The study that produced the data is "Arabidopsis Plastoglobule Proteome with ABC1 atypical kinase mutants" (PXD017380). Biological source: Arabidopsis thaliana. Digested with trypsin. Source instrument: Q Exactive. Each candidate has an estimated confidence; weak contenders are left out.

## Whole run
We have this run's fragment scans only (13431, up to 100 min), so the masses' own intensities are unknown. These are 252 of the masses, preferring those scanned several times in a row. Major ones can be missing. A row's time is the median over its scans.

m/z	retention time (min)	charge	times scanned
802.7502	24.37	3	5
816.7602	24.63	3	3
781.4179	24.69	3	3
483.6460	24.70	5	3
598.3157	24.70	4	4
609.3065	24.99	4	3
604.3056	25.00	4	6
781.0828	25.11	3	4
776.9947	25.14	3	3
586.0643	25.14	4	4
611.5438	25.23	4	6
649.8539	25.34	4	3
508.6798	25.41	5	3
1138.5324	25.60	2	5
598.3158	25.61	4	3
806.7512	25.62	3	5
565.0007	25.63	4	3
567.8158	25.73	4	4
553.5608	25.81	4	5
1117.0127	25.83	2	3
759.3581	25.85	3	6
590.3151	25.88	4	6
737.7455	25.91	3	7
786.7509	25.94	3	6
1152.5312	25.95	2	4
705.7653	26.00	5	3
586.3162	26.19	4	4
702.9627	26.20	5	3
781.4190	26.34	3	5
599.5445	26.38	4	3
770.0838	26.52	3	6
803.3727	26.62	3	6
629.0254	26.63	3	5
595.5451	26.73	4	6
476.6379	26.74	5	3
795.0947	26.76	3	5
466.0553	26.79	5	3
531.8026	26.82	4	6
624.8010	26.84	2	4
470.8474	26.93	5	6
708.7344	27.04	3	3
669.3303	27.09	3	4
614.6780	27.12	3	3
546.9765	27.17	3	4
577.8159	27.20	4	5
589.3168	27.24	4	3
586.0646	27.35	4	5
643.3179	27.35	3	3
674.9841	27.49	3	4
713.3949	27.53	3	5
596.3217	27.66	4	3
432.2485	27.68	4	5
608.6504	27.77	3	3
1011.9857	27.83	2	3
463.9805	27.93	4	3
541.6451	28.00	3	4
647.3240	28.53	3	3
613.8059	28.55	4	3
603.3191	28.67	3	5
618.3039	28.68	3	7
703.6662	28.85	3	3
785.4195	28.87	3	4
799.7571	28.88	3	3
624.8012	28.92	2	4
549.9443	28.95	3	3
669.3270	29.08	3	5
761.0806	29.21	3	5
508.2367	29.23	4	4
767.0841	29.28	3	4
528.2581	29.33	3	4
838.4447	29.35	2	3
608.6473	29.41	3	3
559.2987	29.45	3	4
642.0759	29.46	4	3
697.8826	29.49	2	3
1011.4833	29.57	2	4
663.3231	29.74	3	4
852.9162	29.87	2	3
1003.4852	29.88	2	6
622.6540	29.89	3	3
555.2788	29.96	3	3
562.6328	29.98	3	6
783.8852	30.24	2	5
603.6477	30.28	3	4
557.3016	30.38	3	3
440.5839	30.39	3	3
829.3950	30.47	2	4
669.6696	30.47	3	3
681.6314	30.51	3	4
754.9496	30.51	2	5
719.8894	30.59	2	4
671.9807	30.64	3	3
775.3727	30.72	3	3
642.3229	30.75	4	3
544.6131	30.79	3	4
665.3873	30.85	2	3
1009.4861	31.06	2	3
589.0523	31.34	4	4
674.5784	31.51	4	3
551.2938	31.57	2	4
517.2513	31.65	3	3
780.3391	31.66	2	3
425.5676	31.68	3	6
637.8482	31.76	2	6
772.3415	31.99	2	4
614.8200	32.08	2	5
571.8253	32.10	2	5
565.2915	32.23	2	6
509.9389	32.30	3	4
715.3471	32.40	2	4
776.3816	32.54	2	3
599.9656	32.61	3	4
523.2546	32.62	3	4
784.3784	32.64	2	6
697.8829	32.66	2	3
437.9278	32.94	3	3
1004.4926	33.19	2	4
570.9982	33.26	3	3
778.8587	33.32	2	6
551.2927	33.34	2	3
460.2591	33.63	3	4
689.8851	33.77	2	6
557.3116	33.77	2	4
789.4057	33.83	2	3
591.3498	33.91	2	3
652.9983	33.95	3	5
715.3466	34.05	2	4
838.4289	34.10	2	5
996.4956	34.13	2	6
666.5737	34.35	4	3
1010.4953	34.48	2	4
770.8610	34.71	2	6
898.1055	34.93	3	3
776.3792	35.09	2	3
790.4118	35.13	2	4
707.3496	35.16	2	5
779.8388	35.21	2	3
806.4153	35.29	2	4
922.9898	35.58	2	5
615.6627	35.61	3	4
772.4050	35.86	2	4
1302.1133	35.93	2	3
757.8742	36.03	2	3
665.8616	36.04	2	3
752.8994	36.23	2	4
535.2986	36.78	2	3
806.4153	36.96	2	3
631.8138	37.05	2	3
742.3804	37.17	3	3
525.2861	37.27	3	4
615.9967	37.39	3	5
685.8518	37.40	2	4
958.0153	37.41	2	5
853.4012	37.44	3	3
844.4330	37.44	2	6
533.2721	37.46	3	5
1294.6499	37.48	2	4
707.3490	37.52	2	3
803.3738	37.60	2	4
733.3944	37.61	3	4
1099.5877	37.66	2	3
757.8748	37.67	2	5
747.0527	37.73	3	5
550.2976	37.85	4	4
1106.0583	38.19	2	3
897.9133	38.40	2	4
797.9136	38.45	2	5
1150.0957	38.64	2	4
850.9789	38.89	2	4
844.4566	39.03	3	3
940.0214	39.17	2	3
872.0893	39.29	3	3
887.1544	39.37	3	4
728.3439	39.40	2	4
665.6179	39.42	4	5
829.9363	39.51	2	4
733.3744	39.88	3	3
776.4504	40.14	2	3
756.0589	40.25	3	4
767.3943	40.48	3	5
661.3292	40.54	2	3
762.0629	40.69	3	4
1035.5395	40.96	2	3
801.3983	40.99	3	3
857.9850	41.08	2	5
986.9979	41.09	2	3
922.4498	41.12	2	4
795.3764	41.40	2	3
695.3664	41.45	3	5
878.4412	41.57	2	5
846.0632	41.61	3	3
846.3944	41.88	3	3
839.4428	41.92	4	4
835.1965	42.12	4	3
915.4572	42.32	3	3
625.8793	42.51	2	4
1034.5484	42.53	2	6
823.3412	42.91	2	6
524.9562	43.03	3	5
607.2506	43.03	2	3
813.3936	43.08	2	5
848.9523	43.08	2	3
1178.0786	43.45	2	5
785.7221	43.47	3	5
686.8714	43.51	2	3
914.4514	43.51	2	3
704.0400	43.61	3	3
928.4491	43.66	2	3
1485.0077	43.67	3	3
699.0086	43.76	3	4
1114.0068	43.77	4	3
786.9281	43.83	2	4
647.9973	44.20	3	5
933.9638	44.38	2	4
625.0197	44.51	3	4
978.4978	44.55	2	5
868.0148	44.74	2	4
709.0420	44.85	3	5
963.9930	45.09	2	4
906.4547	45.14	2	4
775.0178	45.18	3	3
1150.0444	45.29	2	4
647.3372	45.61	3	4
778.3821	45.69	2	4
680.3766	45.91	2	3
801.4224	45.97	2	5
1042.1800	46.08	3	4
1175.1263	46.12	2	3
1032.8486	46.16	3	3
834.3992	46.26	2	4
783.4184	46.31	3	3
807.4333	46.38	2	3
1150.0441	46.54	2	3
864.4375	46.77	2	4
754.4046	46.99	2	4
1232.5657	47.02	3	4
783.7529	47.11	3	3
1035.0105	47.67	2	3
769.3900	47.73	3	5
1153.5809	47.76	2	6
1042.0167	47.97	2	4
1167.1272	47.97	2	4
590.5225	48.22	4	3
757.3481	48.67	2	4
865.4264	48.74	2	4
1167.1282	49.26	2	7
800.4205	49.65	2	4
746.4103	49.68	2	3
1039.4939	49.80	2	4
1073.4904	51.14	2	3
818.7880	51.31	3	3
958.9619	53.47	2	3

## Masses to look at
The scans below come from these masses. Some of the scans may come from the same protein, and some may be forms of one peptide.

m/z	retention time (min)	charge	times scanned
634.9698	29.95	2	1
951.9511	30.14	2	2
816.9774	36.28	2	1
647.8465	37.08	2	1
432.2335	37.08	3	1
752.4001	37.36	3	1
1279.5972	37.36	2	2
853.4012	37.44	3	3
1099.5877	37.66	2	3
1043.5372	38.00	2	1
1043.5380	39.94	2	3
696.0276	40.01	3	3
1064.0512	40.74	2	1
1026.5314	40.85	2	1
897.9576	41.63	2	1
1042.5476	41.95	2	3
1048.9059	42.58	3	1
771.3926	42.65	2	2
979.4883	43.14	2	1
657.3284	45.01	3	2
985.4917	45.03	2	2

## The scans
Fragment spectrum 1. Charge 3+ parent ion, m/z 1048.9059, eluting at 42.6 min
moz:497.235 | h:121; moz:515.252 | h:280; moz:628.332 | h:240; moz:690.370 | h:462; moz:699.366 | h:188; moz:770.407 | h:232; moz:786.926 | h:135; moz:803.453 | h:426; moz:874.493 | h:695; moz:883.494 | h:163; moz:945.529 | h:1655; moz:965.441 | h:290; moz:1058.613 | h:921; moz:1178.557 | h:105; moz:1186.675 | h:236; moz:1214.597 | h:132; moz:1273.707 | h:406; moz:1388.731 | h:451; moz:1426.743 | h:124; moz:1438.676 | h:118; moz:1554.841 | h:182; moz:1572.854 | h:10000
Candidates:
- AYKHVSSLRAQALM(ox)SADVKPEQFAILVR (confidence 0.60)
Fragment assignments: 786.926 (b14(2+)), 1186.675 (y21(2+)), 1273.707 (y23(2+)), 1554.841 (b14-H2O), 1572.854 (b14)

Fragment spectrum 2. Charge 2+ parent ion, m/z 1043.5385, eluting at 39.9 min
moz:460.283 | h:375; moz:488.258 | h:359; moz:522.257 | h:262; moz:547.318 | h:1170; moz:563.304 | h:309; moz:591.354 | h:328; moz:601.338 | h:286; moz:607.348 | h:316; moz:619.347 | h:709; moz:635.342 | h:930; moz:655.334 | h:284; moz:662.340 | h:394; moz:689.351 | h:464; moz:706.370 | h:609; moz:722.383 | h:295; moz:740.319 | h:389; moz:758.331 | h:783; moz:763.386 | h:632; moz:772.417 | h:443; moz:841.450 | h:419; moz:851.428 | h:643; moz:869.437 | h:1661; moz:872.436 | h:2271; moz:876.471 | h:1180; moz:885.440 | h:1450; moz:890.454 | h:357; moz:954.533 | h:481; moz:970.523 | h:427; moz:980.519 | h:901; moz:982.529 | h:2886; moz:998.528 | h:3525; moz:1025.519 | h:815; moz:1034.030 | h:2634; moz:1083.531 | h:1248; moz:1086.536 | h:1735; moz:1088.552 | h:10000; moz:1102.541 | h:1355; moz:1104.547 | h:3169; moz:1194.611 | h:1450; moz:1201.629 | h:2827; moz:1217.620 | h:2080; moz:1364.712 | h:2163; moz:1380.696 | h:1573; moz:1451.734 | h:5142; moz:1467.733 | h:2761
Candidates:
- KFETLSYLP(ox)DLTDSELAK (confidence 0.40)
Fragment assignments: 460.283 (y4), 488.258 (b4-H2O), 547.318 (y5), 591.354 (a5), 601.338 (b5-H2O), 619.347 (b5), 662.340 (y6), 689.351 (b6-NH3), 706.370 (b6), 763.386 (y7), 841.450 (a7), 851.428 (b7-H2O), 869.437 (b7), 876.471 (y8), 954.533 (a8), 982.529 (b8), 1086.536 (y10-H2O), 1104.547 (y10), 1217.620 (y11), 1380.696 (y12), 1467.733 (y13)

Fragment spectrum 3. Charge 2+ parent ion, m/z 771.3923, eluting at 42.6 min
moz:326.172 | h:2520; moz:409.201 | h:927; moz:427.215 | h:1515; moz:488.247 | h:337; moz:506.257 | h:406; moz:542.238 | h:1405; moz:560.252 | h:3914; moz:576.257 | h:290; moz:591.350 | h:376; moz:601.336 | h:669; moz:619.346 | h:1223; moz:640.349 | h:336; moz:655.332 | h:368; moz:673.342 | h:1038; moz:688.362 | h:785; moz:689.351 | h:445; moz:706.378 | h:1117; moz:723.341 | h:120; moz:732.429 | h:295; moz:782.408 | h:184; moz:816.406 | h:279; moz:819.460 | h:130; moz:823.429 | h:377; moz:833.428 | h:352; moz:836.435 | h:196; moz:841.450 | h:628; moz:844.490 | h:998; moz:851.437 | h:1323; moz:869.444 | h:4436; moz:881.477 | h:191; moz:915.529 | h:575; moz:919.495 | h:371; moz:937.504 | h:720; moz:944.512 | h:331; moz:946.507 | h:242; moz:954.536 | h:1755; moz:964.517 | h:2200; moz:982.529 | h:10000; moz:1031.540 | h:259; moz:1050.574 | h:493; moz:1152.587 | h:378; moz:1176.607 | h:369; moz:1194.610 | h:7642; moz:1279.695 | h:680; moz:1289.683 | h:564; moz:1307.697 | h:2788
Candidates:
- KFETLSYLPDLTD (confidence 0.99)
Fragment assignments: 326.172 (internal-LPD), 488.247 (b4-H2O), 506.257 (b4), 560.252 (y5), 591.350 (a5), 601.336 (b5-H2O), 619.346 (b5), 655.332 (y6-H2O), 673.342 (y6), 688.362 (b6-H2O), 689.351 (b6-NH3), 706.378 (b6), 841.450 (a7), 851.437 (b7-H2O), 869.444 (b7), 954.536 (a8), 964.517 (b8-H2O), 982.529 (b8), 1176.607 (b10-H2O), 1194.610 (b10), 1279.695 (a11), 1289.683 (b11-H2O), 1307.697 (b11)

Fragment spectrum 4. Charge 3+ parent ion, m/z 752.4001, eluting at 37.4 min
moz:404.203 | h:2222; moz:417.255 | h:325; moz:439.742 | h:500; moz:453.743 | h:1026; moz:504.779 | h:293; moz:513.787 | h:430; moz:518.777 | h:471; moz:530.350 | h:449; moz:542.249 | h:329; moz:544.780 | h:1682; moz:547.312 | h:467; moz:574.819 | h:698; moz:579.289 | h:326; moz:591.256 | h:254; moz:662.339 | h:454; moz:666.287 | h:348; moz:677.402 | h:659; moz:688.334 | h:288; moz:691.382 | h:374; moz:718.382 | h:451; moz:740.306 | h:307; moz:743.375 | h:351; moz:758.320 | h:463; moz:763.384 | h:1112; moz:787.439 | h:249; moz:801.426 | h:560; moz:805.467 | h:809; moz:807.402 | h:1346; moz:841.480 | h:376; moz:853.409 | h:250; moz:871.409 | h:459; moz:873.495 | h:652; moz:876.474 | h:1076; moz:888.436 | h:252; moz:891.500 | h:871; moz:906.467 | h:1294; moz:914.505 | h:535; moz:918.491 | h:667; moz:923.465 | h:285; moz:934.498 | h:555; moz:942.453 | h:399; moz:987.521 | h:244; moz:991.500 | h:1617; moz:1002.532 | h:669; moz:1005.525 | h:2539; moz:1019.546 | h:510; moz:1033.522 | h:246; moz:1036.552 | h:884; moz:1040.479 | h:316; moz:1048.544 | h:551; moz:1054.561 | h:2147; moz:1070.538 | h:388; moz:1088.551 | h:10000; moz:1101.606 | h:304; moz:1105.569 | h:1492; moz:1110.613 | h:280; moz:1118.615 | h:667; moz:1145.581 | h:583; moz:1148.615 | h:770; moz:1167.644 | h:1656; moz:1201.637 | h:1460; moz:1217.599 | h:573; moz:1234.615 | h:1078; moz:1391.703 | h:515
Candidates:
- KK(cam)FETLSYLPDLTDSELAK (confidence 0.30)
- K(cam)KFETLSYLPDLTDSELAK (confidence 0.25)
- (cam)-KKFETLSYLPDLTDSELAK (confidence 0.10)
- KKFE(cam)TLSYLPDLTDSELAK (confidence 0.05)
Same sequence; the site is what is uncertain.
Fragment assignments, assuming the first: 518.777 (b8-H2O(2+)), 542.249 (internal-PDLTD), 544.780 (y10(2+)), 547.312 (y5), 662.339 (y6), 691.382 (b5), 763.384 (y7), 787.439 (b6-NH3), 873.495 (b7-H2O), 876.474 (y8), 891.500 (b7), 991.500 (y9), 1036.552 (b8-H2O), 1054.561 (b8), 1070.538 (y10-H2O), 1088.551 (y10), 1167.644 (b9), 1201.637 (y11)

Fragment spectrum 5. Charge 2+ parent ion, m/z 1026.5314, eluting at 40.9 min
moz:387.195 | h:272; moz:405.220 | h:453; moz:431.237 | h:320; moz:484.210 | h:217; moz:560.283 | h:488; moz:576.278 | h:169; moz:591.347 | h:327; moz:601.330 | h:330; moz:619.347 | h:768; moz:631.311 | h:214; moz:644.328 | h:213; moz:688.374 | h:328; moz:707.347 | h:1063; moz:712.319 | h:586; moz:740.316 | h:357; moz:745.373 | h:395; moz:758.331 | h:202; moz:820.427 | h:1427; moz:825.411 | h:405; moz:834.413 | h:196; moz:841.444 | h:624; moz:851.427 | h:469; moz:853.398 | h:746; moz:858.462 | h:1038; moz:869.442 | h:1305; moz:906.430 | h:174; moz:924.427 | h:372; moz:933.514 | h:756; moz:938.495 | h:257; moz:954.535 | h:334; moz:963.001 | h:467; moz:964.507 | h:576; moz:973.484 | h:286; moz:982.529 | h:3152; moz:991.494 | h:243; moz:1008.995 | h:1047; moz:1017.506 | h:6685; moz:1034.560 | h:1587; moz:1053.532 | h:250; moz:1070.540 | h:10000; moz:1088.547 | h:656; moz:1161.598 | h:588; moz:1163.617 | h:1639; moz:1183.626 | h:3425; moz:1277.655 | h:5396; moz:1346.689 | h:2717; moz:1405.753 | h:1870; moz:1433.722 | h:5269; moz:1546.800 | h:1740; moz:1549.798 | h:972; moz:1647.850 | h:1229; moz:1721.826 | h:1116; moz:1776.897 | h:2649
Against scan 3, the neutral mass is about 510.28 Da heavier. The peaks in common include scan 3's b5, b7 and b8. Moved by the same mass: scan 3's y5 to 1070.540 (y10 here), y6 to 1183.626 (y11 here).
Candidates:
- KFETLSYLPDLTD(-h2o)SELAK (confidence 0.60)
- KFETLSYLPDLTDS(-h2o)ELAK (confidence 0.20)
Same sequence; the site is what is uncertain.
Fragment assignments, assuming the first: 405.220 (b3), 601.330 (b5-H2O), 619.347 (b5), 644.328 (y6), 688.374 (b6-H2O), 745.373 (y7), 841.444 (a7), 851.427 (b7-H2O), 858.462 (y8), 869.442 (b7), 954.535 (a8), 964.507 (b8-H2O), 973.484 (y9), 982.529 (b8), 1070.540 (y10), 1183.626 (y11), 1346.689 (y12), 1433.722 (y13), 1546.800 (y14), 1647.850 (y15), 1721.826 (b15), 1776.897 (y16)

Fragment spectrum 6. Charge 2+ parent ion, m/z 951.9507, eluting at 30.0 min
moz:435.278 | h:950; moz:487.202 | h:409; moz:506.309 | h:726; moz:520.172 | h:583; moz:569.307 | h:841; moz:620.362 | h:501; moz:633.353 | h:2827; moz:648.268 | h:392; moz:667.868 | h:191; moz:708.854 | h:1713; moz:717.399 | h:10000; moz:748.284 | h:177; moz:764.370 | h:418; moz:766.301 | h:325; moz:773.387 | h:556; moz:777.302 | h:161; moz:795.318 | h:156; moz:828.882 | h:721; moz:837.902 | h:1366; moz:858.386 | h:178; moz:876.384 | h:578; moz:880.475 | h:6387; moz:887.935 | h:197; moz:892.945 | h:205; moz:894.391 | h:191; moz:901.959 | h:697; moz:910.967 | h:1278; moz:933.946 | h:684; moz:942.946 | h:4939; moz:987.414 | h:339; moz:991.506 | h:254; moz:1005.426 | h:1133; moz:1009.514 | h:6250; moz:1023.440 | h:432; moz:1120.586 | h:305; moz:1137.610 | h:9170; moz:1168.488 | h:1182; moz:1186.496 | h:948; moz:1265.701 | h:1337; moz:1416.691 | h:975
Candidates:
- EVEEC(triox)KKEYPNAFIR (confidence 0.90)
Fragment assignments: 435.278 (y3), 487.202 (b4), 506.309 (y4), 569.307 (y9(2+)), 620.362 (y5), 633.353 (y10(2+)), 708.854 (y11(2+)), 717.399 (y6), 748.284 (b6-H2O), 764.370 (y12-H2O(2+)), 766.301 (b6), 773.387 (y12(2+)), 828.882 (y13-H2O(2+)), 837.902 (y13(2+)), 876.384 (b7-H2O), 880.475 (y7), 894.391 (b7), 942.946 (precursor-H2O(2+)), 991.506 (y8-H2O), 1005.426 (b8-H2O), 1009.514 (y8), 1023.440 (b8), 1120.586 (y9-NH3), 1137.610 (y9), 1168.488 (b9-H2O), 1186.496 (b9), 1265.701 (y10), 1416.691 (y11)

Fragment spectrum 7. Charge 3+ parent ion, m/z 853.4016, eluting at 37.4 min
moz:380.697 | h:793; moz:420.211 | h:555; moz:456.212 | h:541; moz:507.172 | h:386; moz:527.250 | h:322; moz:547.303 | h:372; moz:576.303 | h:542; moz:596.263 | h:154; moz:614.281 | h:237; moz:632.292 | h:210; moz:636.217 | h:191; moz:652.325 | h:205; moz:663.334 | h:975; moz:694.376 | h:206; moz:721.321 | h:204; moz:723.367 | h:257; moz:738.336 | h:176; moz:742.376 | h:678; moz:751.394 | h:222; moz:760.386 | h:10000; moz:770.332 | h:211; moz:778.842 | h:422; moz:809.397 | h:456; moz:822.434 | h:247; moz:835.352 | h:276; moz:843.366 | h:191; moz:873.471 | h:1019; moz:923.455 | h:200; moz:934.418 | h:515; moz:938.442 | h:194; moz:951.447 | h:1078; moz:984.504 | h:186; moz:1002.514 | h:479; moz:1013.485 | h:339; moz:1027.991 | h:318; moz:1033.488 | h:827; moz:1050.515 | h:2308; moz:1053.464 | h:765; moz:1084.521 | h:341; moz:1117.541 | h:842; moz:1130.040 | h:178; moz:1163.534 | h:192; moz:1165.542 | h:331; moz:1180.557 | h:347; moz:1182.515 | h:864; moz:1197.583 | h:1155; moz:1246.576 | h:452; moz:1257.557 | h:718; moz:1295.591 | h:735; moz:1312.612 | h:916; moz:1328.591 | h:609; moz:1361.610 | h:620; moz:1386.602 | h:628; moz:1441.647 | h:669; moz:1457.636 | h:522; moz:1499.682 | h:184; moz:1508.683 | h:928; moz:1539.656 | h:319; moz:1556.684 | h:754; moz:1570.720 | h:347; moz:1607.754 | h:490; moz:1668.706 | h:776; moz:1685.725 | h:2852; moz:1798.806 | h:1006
Candidates:
- NNAGFPHNVVFDEDEIPSGVDASK (confidence 0.99)
Fragment assignments: 380.697 (y8(2+)), 420.211 (y4), 456.212 (internal-PSGVD), 507.172 (internal-FDED), 527.250 (internal-PSGVDA), 547.303 (internal-PHNVV), 576.303 (y6), 663.334 (y7), 738.336 (b7), 742.376 (y8-H2O), 760.386 (y8), 770.332 (b14-NH3(2+)), 778.842 (b14(2+)), 835.352 (b8-NH3), 843.366 (b15(2+)), 873.471 (y9), 923.455 (a9), 934.418 (b9-NH3), 951.447 (b9), 984.504 (y10-H2O), 1002.514 (y10), 1027.991 (y19(2+)), 1033.488 (b10-NH3), 1050.515 (b10), 1117.541 (y11), 1130.040 (y21(2+)), 1180.557 (b11-NH3), 1197.583 (b11), 1246.576 (y12), 1295.591 (b12-NH3), 1312.612 (b12), 1361.610 (y13), 1441.647 (b13), 1508.683 (y14), 1539.656 (b14-NH3), 1556.684 (b14), 1607.754 (y15), 1668.706 (b15-NH3), 1685.725 (b15), 1798.806 (b16)

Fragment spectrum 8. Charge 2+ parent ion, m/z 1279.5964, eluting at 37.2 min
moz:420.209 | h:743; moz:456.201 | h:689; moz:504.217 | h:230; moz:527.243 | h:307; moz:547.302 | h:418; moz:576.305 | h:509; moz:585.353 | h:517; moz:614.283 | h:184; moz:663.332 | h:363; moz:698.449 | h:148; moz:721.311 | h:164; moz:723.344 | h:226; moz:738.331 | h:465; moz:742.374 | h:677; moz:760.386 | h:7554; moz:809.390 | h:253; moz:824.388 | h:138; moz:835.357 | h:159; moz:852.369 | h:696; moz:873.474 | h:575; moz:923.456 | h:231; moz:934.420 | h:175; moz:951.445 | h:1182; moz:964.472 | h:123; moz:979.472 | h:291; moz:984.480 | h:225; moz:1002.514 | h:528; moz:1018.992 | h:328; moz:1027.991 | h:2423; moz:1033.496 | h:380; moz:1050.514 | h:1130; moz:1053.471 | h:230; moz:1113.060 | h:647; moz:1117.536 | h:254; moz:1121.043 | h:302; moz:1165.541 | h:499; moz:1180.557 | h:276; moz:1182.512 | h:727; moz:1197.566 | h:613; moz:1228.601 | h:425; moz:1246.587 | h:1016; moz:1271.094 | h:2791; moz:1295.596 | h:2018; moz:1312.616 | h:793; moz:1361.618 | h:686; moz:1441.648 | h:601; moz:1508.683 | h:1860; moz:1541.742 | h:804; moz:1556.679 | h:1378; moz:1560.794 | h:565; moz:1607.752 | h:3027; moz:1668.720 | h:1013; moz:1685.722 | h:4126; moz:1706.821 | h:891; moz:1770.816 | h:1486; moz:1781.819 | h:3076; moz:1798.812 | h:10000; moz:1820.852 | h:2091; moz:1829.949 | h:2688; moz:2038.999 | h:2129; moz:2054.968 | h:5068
The same neutral mass as scan 7, in a different charge state and at about the same time. The peaks in common include that scan's y9, y10, y11, y12, y13, y14, y15 and y19(2+).
Candidates:
- NNAGFPHNVVFDEDEIPSGVDASK (confidence 0.99)
Fragment assignments: 420.209 (y4), 504.217 (b5), 527.243 (internal-PSGVDA), 547.302 (internal-PHNVV), 576.305 (y6), 663.332 (y7), 721.311 (b7-NH3), 738.331 (b7), 742.374 (y8-H2O), 760.386 (y8), 835.357 (b8-NH3), 852.369 (b8), 873.474 (y9), 923.456 (a9), 934.420 (b9-NH3), 951.445 (b9), 979.472 (y18(2+)), 1002.514 (y10), 1018.992 (y19-H2O(2+)), 1027.991 (y19(2+)), 1033.496 (b10-NH3), 1050.514 (b10), 1117.536 (y11), 1121.043 (y21-H2O(2+)), 1165.541 (y22(2+)), 1180.557 (b11-NH3), 1197.566 (b11), 1246.587 (y12), 1271.094 (precursor-NH3(2+)), 1295.596 (b12-NH3), 1312.616 (b12), 1361.618 (y13), 1441.648 (b13), 1508.683 (y14), 1556.679 (b14), 1607.752 (y15), 1668.720 (b15-NH3), 1685.722 (b15), 1706.821 (y16), 1770.816 (a16), 1798.812 (b16), 1820.852 (y17), 2054.968 (y19)

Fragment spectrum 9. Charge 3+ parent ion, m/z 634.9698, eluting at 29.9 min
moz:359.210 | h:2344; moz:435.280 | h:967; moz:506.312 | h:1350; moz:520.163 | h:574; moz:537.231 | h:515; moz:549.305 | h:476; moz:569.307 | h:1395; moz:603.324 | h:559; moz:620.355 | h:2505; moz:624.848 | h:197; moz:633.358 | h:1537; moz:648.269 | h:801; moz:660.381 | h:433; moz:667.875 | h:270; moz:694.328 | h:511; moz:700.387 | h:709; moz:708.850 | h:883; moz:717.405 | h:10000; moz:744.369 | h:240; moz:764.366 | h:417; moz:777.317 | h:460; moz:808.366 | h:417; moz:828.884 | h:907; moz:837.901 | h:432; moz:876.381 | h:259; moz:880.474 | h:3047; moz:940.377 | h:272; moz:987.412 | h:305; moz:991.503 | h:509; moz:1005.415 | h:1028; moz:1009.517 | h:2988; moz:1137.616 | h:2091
Same neutral mass as scan 6, in a different charge state and at about the same time. Shared peaks include that scan's y6, y7, y8, y9, y9(2+), y10(2+), y11(2+) and y13(2+).
Candidates:
- EVEEC(triox)KKEYPNAFIR (confidence 0.90)
Fragment assignments: 359.210 (y6(2+)), 435.280 (y3), 506.312 (y4), 549.305 (internal-KKEY), 569.307 (y9(2+)), 603.324 (y5-NH3), 620.355 (y5), 624.848 (y10-NH3(2+)), 633.358 (y10(2+)), 700.387 (y6-NH3), 708.850 (y11(2+)), 717.405 (y6), 764.366 (y12-H2O(2+)), 808.366 (b13(2+)), 828.884 (y13-H2O(2+)), 837.901 (y13(2+)), 876.381 (b7-H2O), 880.474 (y7), 991.503 (y8-H2O), 1005.415 (b8-H2O), 1009.517 (y8), 1137.616 (y9)

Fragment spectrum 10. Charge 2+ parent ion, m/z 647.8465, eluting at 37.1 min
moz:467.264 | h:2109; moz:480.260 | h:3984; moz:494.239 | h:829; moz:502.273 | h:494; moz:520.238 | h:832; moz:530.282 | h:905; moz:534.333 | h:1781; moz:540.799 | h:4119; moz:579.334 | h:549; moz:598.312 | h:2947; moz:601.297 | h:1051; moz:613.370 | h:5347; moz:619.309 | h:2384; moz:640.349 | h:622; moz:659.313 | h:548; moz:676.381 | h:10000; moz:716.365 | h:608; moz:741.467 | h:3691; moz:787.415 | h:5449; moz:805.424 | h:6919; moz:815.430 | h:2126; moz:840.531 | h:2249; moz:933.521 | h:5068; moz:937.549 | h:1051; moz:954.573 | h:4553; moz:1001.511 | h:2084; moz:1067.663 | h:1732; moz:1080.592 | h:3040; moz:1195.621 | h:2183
Candidates:
- VDFKEPVWFK (confidence 0.99)
Fragment assignments: 467.264 (y7(2+)), 480.260 (y3), 520.238 (internal-DFKE), 540.799 (y8(2+)), 579.334 (y4), 598.312 (y9(2+)), 601.297 (b5-H2O), 619.309 (b5), 676.381 (y5), 716.365 (b6), 787.415 (y6-H2O), 805.424 (y6), 815.430 (b7), 933.521 (y7), 1001.511 (b8), 1080.592 (y8), 1195.621 (y9)
Apparently also in the isolation window: DIINVKPLIDR, charge 2, m/z 648.39; its peaks: 613.370 (y5), 741.467 (y6), 840.531 (y7), 954.573 (y8), 1067.663 (y9)

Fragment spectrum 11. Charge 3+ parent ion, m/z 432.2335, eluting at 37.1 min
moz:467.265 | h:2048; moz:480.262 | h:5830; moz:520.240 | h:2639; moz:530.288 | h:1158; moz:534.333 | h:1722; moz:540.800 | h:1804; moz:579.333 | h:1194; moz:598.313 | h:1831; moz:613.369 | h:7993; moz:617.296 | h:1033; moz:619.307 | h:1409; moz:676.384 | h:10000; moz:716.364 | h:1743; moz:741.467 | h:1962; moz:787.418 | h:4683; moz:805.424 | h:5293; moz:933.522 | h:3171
Same neutral mass as scan 10, at another charge and at about the same time. Shared peaks include that scan's y3, y4, y5, y6, y7, y7(2+), y8(2+) and y9(2+).
Candidates:
- VDFKEPVWFK (confidence 0.99)
Fragment assignments: 467.265 (y7(2+)), 480.262 (y3), 520.240 (internal-DFKE), 540.800 (y8(2+)), 579.333 (y4), 598.313 (y9(2+)), 619.307 (b5), 676.384 (y5), 716.364 (b6), 787.418 (y6-H2O), 805.424 (y6), 933.522 (y7)

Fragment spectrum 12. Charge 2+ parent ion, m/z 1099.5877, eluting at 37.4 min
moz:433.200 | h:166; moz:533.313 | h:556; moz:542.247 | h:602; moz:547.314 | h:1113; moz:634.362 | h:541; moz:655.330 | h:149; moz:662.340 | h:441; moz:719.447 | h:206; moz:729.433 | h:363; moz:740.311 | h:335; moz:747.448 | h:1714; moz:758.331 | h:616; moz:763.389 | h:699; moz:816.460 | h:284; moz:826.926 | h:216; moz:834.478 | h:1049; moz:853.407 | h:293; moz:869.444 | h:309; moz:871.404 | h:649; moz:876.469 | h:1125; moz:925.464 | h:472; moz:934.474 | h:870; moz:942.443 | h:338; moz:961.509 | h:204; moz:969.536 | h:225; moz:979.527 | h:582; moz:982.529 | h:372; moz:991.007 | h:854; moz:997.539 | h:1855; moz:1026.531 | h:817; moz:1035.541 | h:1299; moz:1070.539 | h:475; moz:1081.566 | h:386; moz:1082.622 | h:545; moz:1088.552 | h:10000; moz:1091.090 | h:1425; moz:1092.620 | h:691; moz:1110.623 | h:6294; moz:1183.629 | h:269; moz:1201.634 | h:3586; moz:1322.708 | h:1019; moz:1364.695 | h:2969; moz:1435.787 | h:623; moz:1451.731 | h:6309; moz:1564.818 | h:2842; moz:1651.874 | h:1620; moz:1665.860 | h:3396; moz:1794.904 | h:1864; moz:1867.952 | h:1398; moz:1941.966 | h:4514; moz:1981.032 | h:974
Candidates:
- KKFETLSYLPDLTDSELAK (confidence 0.99)
Fragment assignments: 533.313 (b4), 542.247 (internal-PDLTD), 547.314 (y5), 634.362 (b5), 662.340 (y6), 719.447 (a6), 729.433 (b6-H2O), 747.448 (b6), 763.389 (y7), 816.460 (b7-H2O), 834.478 (b7), 876.469 (y8), 925.464 (b16-H2O(2+)), 934.474 (b16(2+)), 979.527 (b8-H2O), 991.007 (b17(2+)), 997.539 (b8), 1026.531 (b18(2+)), 1035.541 (y18(2+)), 1070.539 (y10-H2O), 1082.622 (a9), 1088.552 (y10), 1091.090 (precursor-NH3(2+)), 1092.620 (b9-H2O), 1110.623 (b9), 1183.629 (y11-H2O), 1201.634 (y11), 1322.708 (b11), 1364.695 (y12), 1435.787 (b12), 1451.731 (y13), 1564.818 (y14), 1651.874 (b14), 1665.860 (y15), 1794.904 (y16), 1867.952 (b16), 1941.966 (y17), 1981.032 (b17)

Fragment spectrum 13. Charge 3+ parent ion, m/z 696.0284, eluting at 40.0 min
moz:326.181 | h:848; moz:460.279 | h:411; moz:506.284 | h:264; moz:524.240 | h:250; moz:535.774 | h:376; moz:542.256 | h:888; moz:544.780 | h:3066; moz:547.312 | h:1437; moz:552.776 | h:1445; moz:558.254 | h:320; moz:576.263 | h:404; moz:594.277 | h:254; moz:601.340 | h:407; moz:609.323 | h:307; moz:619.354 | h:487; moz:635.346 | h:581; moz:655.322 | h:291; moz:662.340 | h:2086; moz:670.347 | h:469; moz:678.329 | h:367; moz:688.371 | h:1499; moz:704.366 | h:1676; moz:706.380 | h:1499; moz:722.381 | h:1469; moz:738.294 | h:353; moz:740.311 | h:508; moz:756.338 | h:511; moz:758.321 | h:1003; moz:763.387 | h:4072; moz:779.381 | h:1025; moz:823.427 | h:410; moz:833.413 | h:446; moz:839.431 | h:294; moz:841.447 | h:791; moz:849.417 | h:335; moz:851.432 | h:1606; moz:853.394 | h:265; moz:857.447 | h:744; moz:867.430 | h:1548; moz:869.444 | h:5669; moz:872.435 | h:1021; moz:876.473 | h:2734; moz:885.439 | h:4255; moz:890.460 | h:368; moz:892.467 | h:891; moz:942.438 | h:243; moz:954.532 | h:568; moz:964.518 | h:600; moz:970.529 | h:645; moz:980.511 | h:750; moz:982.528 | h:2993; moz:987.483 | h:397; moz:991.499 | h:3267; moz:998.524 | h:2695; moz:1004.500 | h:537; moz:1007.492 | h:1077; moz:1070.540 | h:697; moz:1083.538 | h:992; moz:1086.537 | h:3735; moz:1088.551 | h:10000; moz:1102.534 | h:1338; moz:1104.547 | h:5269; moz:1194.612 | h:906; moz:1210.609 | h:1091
Relative to scan 12, the neutral mass is about 112.10 Da lighter. The peaks in common include that scan's y5, y6, y7 and y8. Moved by the same mass: that scan's b11 to 1210.609 (b10 here).
Candidates:
- KFETLSYLP(ox)DLTDSELAK (confidence 0.65)
Fragment assignments: 460.279 (y4), 547.312 (y5), 552.776 (y10(2+)), 601.340 (b5-H2O), 609.323 (y11(2+)), 619.354 (b5), 662.340 (y6), 688.371 (b6-H2O), 704.366 (b12-NH3(2+)), 706.380 (b6), 763.387 (y7), 841.447 (a7), 851.432 (b7-H2O), 869.444 (b7), 876.473 (y8), 954.532 (a8), 964.518 (b8-H2O), 982.528 (b8), 991.499 (y9), 1086.537 (y10-H2O), 1104.547 (y10), 1210.609 (b10)

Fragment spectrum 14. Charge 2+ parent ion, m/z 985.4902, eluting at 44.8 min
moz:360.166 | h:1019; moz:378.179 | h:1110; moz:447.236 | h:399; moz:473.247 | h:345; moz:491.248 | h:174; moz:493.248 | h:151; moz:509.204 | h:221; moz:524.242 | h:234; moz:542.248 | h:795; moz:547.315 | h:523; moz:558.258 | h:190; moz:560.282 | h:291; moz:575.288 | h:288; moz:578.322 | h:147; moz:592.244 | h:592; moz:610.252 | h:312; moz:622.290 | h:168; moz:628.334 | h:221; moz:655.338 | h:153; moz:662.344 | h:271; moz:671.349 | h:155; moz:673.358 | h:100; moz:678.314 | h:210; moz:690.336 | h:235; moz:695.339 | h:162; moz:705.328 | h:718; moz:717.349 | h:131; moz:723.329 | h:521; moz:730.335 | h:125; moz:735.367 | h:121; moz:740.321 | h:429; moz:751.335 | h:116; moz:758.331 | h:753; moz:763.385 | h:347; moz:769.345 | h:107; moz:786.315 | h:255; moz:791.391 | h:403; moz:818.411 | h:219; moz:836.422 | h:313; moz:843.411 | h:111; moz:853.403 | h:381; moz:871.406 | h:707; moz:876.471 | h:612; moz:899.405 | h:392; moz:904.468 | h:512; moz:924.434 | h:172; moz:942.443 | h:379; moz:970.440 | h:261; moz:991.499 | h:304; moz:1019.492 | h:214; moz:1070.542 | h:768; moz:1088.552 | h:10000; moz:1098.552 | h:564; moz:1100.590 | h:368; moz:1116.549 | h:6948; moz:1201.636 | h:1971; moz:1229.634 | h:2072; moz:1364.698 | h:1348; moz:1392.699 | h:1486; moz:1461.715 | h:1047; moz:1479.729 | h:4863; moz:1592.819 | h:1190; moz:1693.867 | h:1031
Against scan 12, this peptide measures about 228.19 Da lighter. Recurring here: that scan's y5, y6, y7, y8, y10, y11 and y12. Moved by the same mass: that scan's b8 to 769.345 (b6 here).
Candidates:
- FETLS(fo)YLPDLTDSELAK (confidence 0.70)
- FETLSYLPDLT(fo)DSELAK (confidence 0.05)
Same sequence; the site is what is uncertain.
Fragment assignments, assuming the first: 473.247 (b4-H2O), 491.248 (b4), 542.248 (internal-PDLTD), 547.315 (y5), 662.344 (y6), 751.335 (b6-H2O), 763.385 (y7), 769.345 (b6), 876.471 (y8), 991.499 (y9), 1070.542 (y10-H2O), 1088.552 (y10), 1201.636 (y11), 1364.698 (y12), 1461.715 (y13-H2O), 1479.729 (y13), 1592.819 (y14), 1693.867 (y15)

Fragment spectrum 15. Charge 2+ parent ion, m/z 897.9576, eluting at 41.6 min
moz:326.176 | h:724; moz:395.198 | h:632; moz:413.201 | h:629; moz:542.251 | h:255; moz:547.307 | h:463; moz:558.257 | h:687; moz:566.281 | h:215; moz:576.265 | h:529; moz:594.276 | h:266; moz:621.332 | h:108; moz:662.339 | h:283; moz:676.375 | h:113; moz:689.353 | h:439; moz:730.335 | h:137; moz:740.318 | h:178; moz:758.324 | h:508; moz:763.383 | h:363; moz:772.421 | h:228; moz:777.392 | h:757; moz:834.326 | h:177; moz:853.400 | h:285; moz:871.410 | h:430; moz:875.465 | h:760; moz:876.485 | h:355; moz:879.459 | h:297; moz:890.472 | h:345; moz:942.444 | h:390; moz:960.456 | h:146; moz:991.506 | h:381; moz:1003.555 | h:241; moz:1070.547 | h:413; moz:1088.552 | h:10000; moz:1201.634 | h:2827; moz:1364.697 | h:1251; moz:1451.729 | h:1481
Against scan 12, the neutral mass is about 403.26 Da lighter. The peaks in common include scan 12's y5, y6, y7, y8, y10, y11, y12 and y13. Moved by the same mass: that scan's b8 to 594.276 (b5 here).
Candidates:
- ETLSYLPDLTDSELAK (confidence 0.99)
Fragment assignments: 326.176 (b3-H2O), 413.201 (b4-H2O), 542.251 (internal-PDLTD), 547.307 (y5), 566.281 (a5), 576.265 (b5-H2O), 594.276 (b5), 662.339 (y6), 689.353 (b6-H2O), 763.383 (y7), 876.485 (y8), 991.506 (y9), 1070.547 (y10-H2O), 1088.552 (y10), 1201.634 (y11), 1364.697 (y12), 1451.729 (y13)

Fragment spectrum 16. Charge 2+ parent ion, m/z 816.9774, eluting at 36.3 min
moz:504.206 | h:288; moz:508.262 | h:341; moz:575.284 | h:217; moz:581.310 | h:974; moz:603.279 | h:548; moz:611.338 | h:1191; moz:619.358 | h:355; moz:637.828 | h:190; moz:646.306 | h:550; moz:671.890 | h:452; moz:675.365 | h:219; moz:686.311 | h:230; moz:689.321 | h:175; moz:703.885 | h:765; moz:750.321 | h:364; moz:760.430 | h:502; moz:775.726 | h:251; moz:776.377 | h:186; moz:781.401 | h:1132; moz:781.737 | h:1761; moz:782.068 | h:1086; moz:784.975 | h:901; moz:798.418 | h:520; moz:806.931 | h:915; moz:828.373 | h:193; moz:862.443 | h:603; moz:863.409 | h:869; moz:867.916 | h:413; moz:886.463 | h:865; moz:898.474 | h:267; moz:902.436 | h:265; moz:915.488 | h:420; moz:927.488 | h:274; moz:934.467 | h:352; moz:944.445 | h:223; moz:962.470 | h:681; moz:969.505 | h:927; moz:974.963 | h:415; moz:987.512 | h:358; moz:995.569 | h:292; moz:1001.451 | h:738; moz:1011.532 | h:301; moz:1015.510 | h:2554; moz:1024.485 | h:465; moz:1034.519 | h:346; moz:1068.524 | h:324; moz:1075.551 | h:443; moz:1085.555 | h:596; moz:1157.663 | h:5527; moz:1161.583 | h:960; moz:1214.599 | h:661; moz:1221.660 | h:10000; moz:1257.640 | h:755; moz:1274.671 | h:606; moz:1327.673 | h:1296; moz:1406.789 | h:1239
Candidates:
- IIGKPENYVM(ox)IVLK (confidence 0.99)
Fragment assignments: 504.206 (internal-PENY), 581.310 (b10(2+)), 603.279 (internal-PENYV), 611.338 (y10(2+)), 671.890 (y12-CH4SO(2+)), 675.365 (y11(2+)), 703.885 (y12(2+)), 760.430 (y13(2+)), 784.975 (precursor-CH4SO(2+)), 898.474 (b8-NH3), 915.488 (b8), 995.569 (y8), 1161.583 (b10), 1221.660 (y10), 1257.640 (b11-NH3), 1274.671 (b11), 1406.789 (y12)

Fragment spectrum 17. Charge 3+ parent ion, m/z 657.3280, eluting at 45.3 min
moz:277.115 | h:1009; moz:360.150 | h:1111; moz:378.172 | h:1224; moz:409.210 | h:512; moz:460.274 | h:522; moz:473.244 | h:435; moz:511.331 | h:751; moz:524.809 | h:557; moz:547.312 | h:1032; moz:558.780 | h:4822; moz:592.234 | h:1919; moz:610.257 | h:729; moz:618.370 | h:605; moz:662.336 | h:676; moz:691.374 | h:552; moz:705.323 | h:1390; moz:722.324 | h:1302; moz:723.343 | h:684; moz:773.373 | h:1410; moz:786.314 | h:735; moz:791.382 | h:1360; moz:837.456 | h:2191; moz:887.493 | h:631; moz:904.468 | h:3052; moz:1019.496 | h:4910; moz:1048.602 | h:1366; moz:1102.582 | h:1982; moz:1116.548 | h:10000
Candidates:
- FETLSYLPDLT(fo)DSELAK (confidence 0.90)
Fragment assignments: 277.115 (b2), 378.172 (b3), 460.274 (y4), 473.244 (b4-H2O), 547.312 (y5), 558.780 (y10(2+)), 662.336 (y6), 723.343 (b6-H2O), 773.373 (y7-H2O), 791.382 (y7), 904.468 (y8), 1019.496 (y9), 1116.548 (y10)

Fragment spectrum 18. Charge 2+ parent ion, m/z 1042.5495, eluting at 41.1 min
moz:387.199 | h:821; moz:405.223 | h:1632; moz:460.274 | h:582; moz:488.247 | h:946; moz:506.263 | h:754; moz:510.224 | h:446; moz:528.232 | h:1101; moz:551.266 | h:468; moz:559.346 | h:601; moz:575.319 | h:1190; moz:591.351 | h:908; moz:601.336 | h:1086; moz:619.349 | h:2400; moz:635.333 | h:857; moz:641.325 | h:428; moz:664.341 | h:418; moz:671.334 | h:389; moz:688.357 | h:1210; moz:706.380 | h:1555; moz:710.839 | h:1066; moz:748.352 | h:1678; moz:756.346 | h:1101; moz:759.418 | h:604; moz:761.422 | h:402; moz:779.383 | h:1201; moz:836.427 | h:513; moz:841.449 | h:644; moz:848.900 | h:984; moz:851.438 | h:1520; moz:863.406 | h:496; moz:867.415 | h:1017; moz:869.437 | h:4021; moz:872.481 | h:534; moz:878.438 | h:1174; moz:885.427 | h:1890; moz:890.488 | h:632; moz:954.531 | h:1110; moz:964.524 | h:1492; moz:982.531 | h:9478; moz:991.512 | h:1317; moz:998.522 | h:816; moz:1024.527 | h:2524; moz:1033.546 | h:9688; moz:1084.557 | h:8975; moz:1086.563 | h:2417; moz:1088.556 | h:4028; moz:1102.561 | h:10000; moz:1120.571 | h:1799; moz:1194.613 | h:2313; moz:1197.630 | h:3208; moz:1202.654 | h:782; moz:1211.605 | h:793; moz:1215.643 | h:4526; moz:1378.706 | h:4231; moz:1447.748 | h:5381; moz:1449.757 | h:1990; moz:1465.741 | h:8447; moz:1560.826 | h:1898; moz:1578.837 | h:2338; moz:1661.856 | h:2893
Candidates: none found

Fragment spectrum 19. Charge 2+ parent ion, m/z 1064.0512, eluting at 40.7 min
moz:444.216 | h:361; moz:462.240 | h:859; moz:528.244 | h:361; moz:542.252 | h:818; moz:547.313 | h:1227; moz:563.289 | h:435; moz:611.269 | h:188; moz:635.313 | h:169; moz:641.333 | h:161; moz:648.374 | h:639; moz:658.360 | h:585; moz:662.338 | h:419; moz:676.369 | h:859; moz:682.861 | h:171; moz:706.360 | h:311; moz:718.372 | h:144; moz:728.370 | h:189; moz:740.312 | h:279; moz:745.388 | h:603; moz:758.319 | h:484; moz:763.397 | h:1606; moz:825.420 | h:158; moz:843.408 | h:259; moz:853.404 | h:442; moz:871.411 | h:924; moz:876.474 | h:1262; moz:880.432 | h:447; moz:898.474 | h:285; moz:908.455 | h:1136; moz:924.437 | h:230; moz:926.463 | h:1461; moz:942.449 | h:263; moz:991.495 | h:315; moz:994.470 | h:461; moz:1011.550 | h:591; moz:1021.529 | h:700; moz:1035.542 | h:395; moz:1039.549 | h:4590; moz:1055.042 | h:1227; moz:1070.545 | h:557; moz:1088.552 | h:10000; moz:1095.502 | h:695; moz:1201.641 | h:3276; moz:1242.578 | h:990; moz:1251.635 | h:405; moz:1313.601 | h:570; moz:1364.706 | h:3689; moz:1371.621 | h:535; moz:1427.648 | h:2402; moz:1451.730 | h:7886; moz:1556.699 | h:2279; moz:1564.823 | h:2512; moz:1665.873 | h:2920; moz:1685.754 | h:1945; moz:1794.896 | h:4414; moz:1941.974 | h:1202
Against scan 12, this peptide measures about 71.07 Da lighter. Shared peaks include that scan's y8, y10, y11, y13, y14, y15, y16 and y17. Shifted by that mass: that scan's b4 to 462.240 (b3 here), b5 to 563.289 (b4 here), b6 to 676.369 (b5 here), b7 to 763.397 (b6 here), b8 to 926.463 (b7 here).
Candidates:
- (cam)-KFETLSYLPDLTDSELAK (confidence 0.55)
- K(cam)FETLSYLPDLTDSELAK (confidence 0.35)
Same sequence; the site is what is uncertain.
Fragment assignments, assuming the first: 444.216 (b3-H2O), 462.240 (b3), 542.252 (internal-PDLTD), 547.313 (y5), 563.289 (b4), 648.374 (a5), 658.360 (b5-H2O), 662.338 (y6), 676.369 (b5), 682.861 (b11(2+)), 745.388 (b6-H2O), 763.397 (b6), 825.420 (b14-H2O(2+)), 876.474 (y8), 898.474 (a7), 908.455 (b7-H2O), 926.463 (b7), 991.495 (y9), 1011.550 (a8), 1021.529 (b8-H2O), 1039.549 (b8), 1055.042 (precursor-H2O(2+)), 1070.545 (y10-H2O), 1088.552 (y10), 1201.641 (y11), 1251.635 (b10), 1364.706 (b11), 1451.730 (y13), 1564.823 (y14), 1665.873 (y15), 1794.896 (y16), 1941.974 (y17)

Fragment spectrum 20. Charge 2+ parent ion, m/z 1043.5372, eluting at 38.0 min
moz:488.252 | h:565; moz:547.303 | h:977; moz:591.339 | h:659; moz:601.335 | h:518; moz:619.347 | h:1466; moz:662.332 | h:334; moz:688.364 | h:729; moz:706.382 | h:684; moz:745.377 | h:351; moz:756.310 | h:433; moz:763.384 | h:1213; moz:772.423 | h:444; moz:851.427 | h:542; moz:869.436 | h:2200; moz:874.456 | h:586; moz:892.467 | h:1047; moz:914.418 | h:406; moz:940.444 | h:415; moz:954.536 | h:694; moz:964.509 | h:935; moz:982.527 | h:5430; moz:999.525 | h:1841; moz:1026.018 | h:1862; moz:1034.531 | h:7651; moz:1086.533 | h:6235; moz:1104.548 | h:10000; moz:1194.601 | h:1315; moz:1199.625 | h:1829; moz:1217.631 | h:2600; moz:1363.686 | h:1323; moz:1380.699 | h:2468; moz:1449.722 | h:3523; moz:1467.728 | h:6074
Candidates: no reliable match

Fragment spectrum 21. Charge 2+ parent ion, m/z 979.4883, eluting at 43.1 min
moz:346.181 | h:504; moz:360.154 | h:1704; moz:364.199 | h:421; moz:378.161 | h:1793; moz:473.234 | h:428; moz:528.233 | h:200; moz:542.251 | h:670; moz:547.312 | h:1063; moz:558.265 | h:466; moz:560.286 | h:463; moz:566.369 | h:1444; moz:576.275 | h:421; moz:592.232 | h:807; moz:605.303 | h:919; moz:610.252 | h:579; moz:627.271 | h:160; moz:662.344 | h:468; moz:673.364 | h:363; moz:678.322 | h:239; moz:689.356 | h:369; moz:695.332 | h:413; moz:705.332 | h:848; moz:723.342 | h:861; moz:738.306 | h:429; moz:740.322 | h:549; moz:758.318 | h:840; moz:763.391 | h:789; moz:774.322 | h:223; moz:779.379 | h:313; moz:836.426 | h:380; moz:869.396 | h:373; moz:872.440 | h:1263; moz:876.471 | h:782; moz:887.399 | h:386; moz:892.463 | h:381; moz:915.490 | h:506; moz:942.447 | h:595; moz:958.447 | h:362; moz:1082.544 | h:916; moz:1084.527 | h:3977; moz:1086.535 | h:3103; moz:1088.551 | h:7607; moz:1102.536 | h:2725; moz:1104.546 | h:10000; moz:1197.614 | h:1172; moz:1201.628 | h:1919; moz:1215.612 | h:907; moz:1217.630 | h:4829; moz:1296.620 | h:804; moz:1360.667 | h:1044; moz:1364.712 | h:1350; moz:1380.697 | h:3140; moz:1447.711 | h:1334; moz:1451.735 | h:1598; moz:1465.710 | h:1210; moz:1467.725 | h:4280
Compared with scan 17, the neutral mass is about 12.00 Da lighter. Shared peaks include that scan's y5 and y6. Moved by the same mass: scan 17's y10 to 1104.546.
Candidates:
- FETLSYLP(ox)DLTDSELAK (confidence 0.70)
Fragment assignments: 360.154 (b3-H2O), 547.312 (y5), 662.344 (y6), 723.342 (b6-H2O), 763.391 (y7), 836.426 (b7-H2O), 876.471 (y8), 1086.535 (y10-H2O), 1104.546 (y10), 1217.630 (y11), 1380.697 (y12), 1467.725 (y13)

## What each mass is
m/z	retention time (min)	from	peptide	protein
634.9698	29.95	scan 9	EVEEC(triox)KKEYPNAFIR	RBCS-1A
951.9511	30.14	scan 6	EVEEC(triox)KKEYPNAFIR	RBCS-1A
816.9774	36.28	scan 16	IIGKPENYVM(ox)IVLK	hypothetical protein (A0A7G2F4B9)
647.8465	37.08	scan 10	VDFKEPVWFK	LHCB3
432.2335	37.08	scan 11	VDFKEPVWFK	LHCB3
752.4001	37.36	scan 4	KK(cam)FETLSYLPDLTDSELAK (only a guess)	RBCS-1A, if the peptide is right
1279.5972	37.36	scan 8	NNAGFPHNVVFDEDEIPSGVDASK	PETE
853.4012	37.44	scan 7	NNAGFPHNVVFDEDEIPSGVDASK	PETE
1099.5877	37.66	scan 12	KKFETLSYLPDLTDSELAK	RBCS-1A
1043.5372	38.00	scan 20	unlabelled	-
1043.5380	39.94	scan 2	KFETLSYLP(ox)DLTDSELAK (only a guess)	RBCS-1A, if the peptide is right
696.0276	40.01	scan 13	KFETLSYLP(ox)DLTDSELAK (uncertain)	RBCS-1A, if the peptide is right
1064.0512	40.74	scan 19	(cam)-KFETLSYLPDLTDSELAK (site uncertain)	RBCS-1A
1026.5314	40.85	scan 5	KFETLSYLPDLTD(-h2o)SELAK (uncertain)	RBCS-1A, if the peptide is right
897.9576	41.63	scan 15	ETLSYLPDLTDSELAK	RBCS-1A
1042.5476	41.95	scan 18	unlabelled	-
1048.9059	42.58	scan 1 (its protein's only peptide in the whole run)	AYKHVSSLRAQALM(ox)SADVKPEQFAILVR (uncertain)	OSCA3.1, if the peptide is right (rests on one peptide)
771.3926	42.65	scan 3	KFETLSYLPDLTD	RBCS-1A (or a close relative)
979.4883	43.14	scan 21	FETLSYLP(ox)DLTDSELAK (uncertain)	RBCS-1A, if the peptide is right
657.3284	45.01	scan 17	FETLSYLPDLT(fo)DSELAK	RBCS-1A
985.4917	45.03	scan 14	FETLS(fo)YLPDLTDSELAK (uncertain)	RBCS-1A, if the peptide is right

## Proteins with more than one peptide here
- Scans 3, 6, 9, 12, 15, 17 and 19: 6 peptides of Ribulose bisphosphate carboxylase small subunit 1A, chloroplastic (RBCS-1A, P10795). These scans cover residues 65-83 and 141-155 of its 180 residues. 1 of the peptides could also come from a close relative. Scans 2, 4, 5, 13, 14 and 21 may belong here too.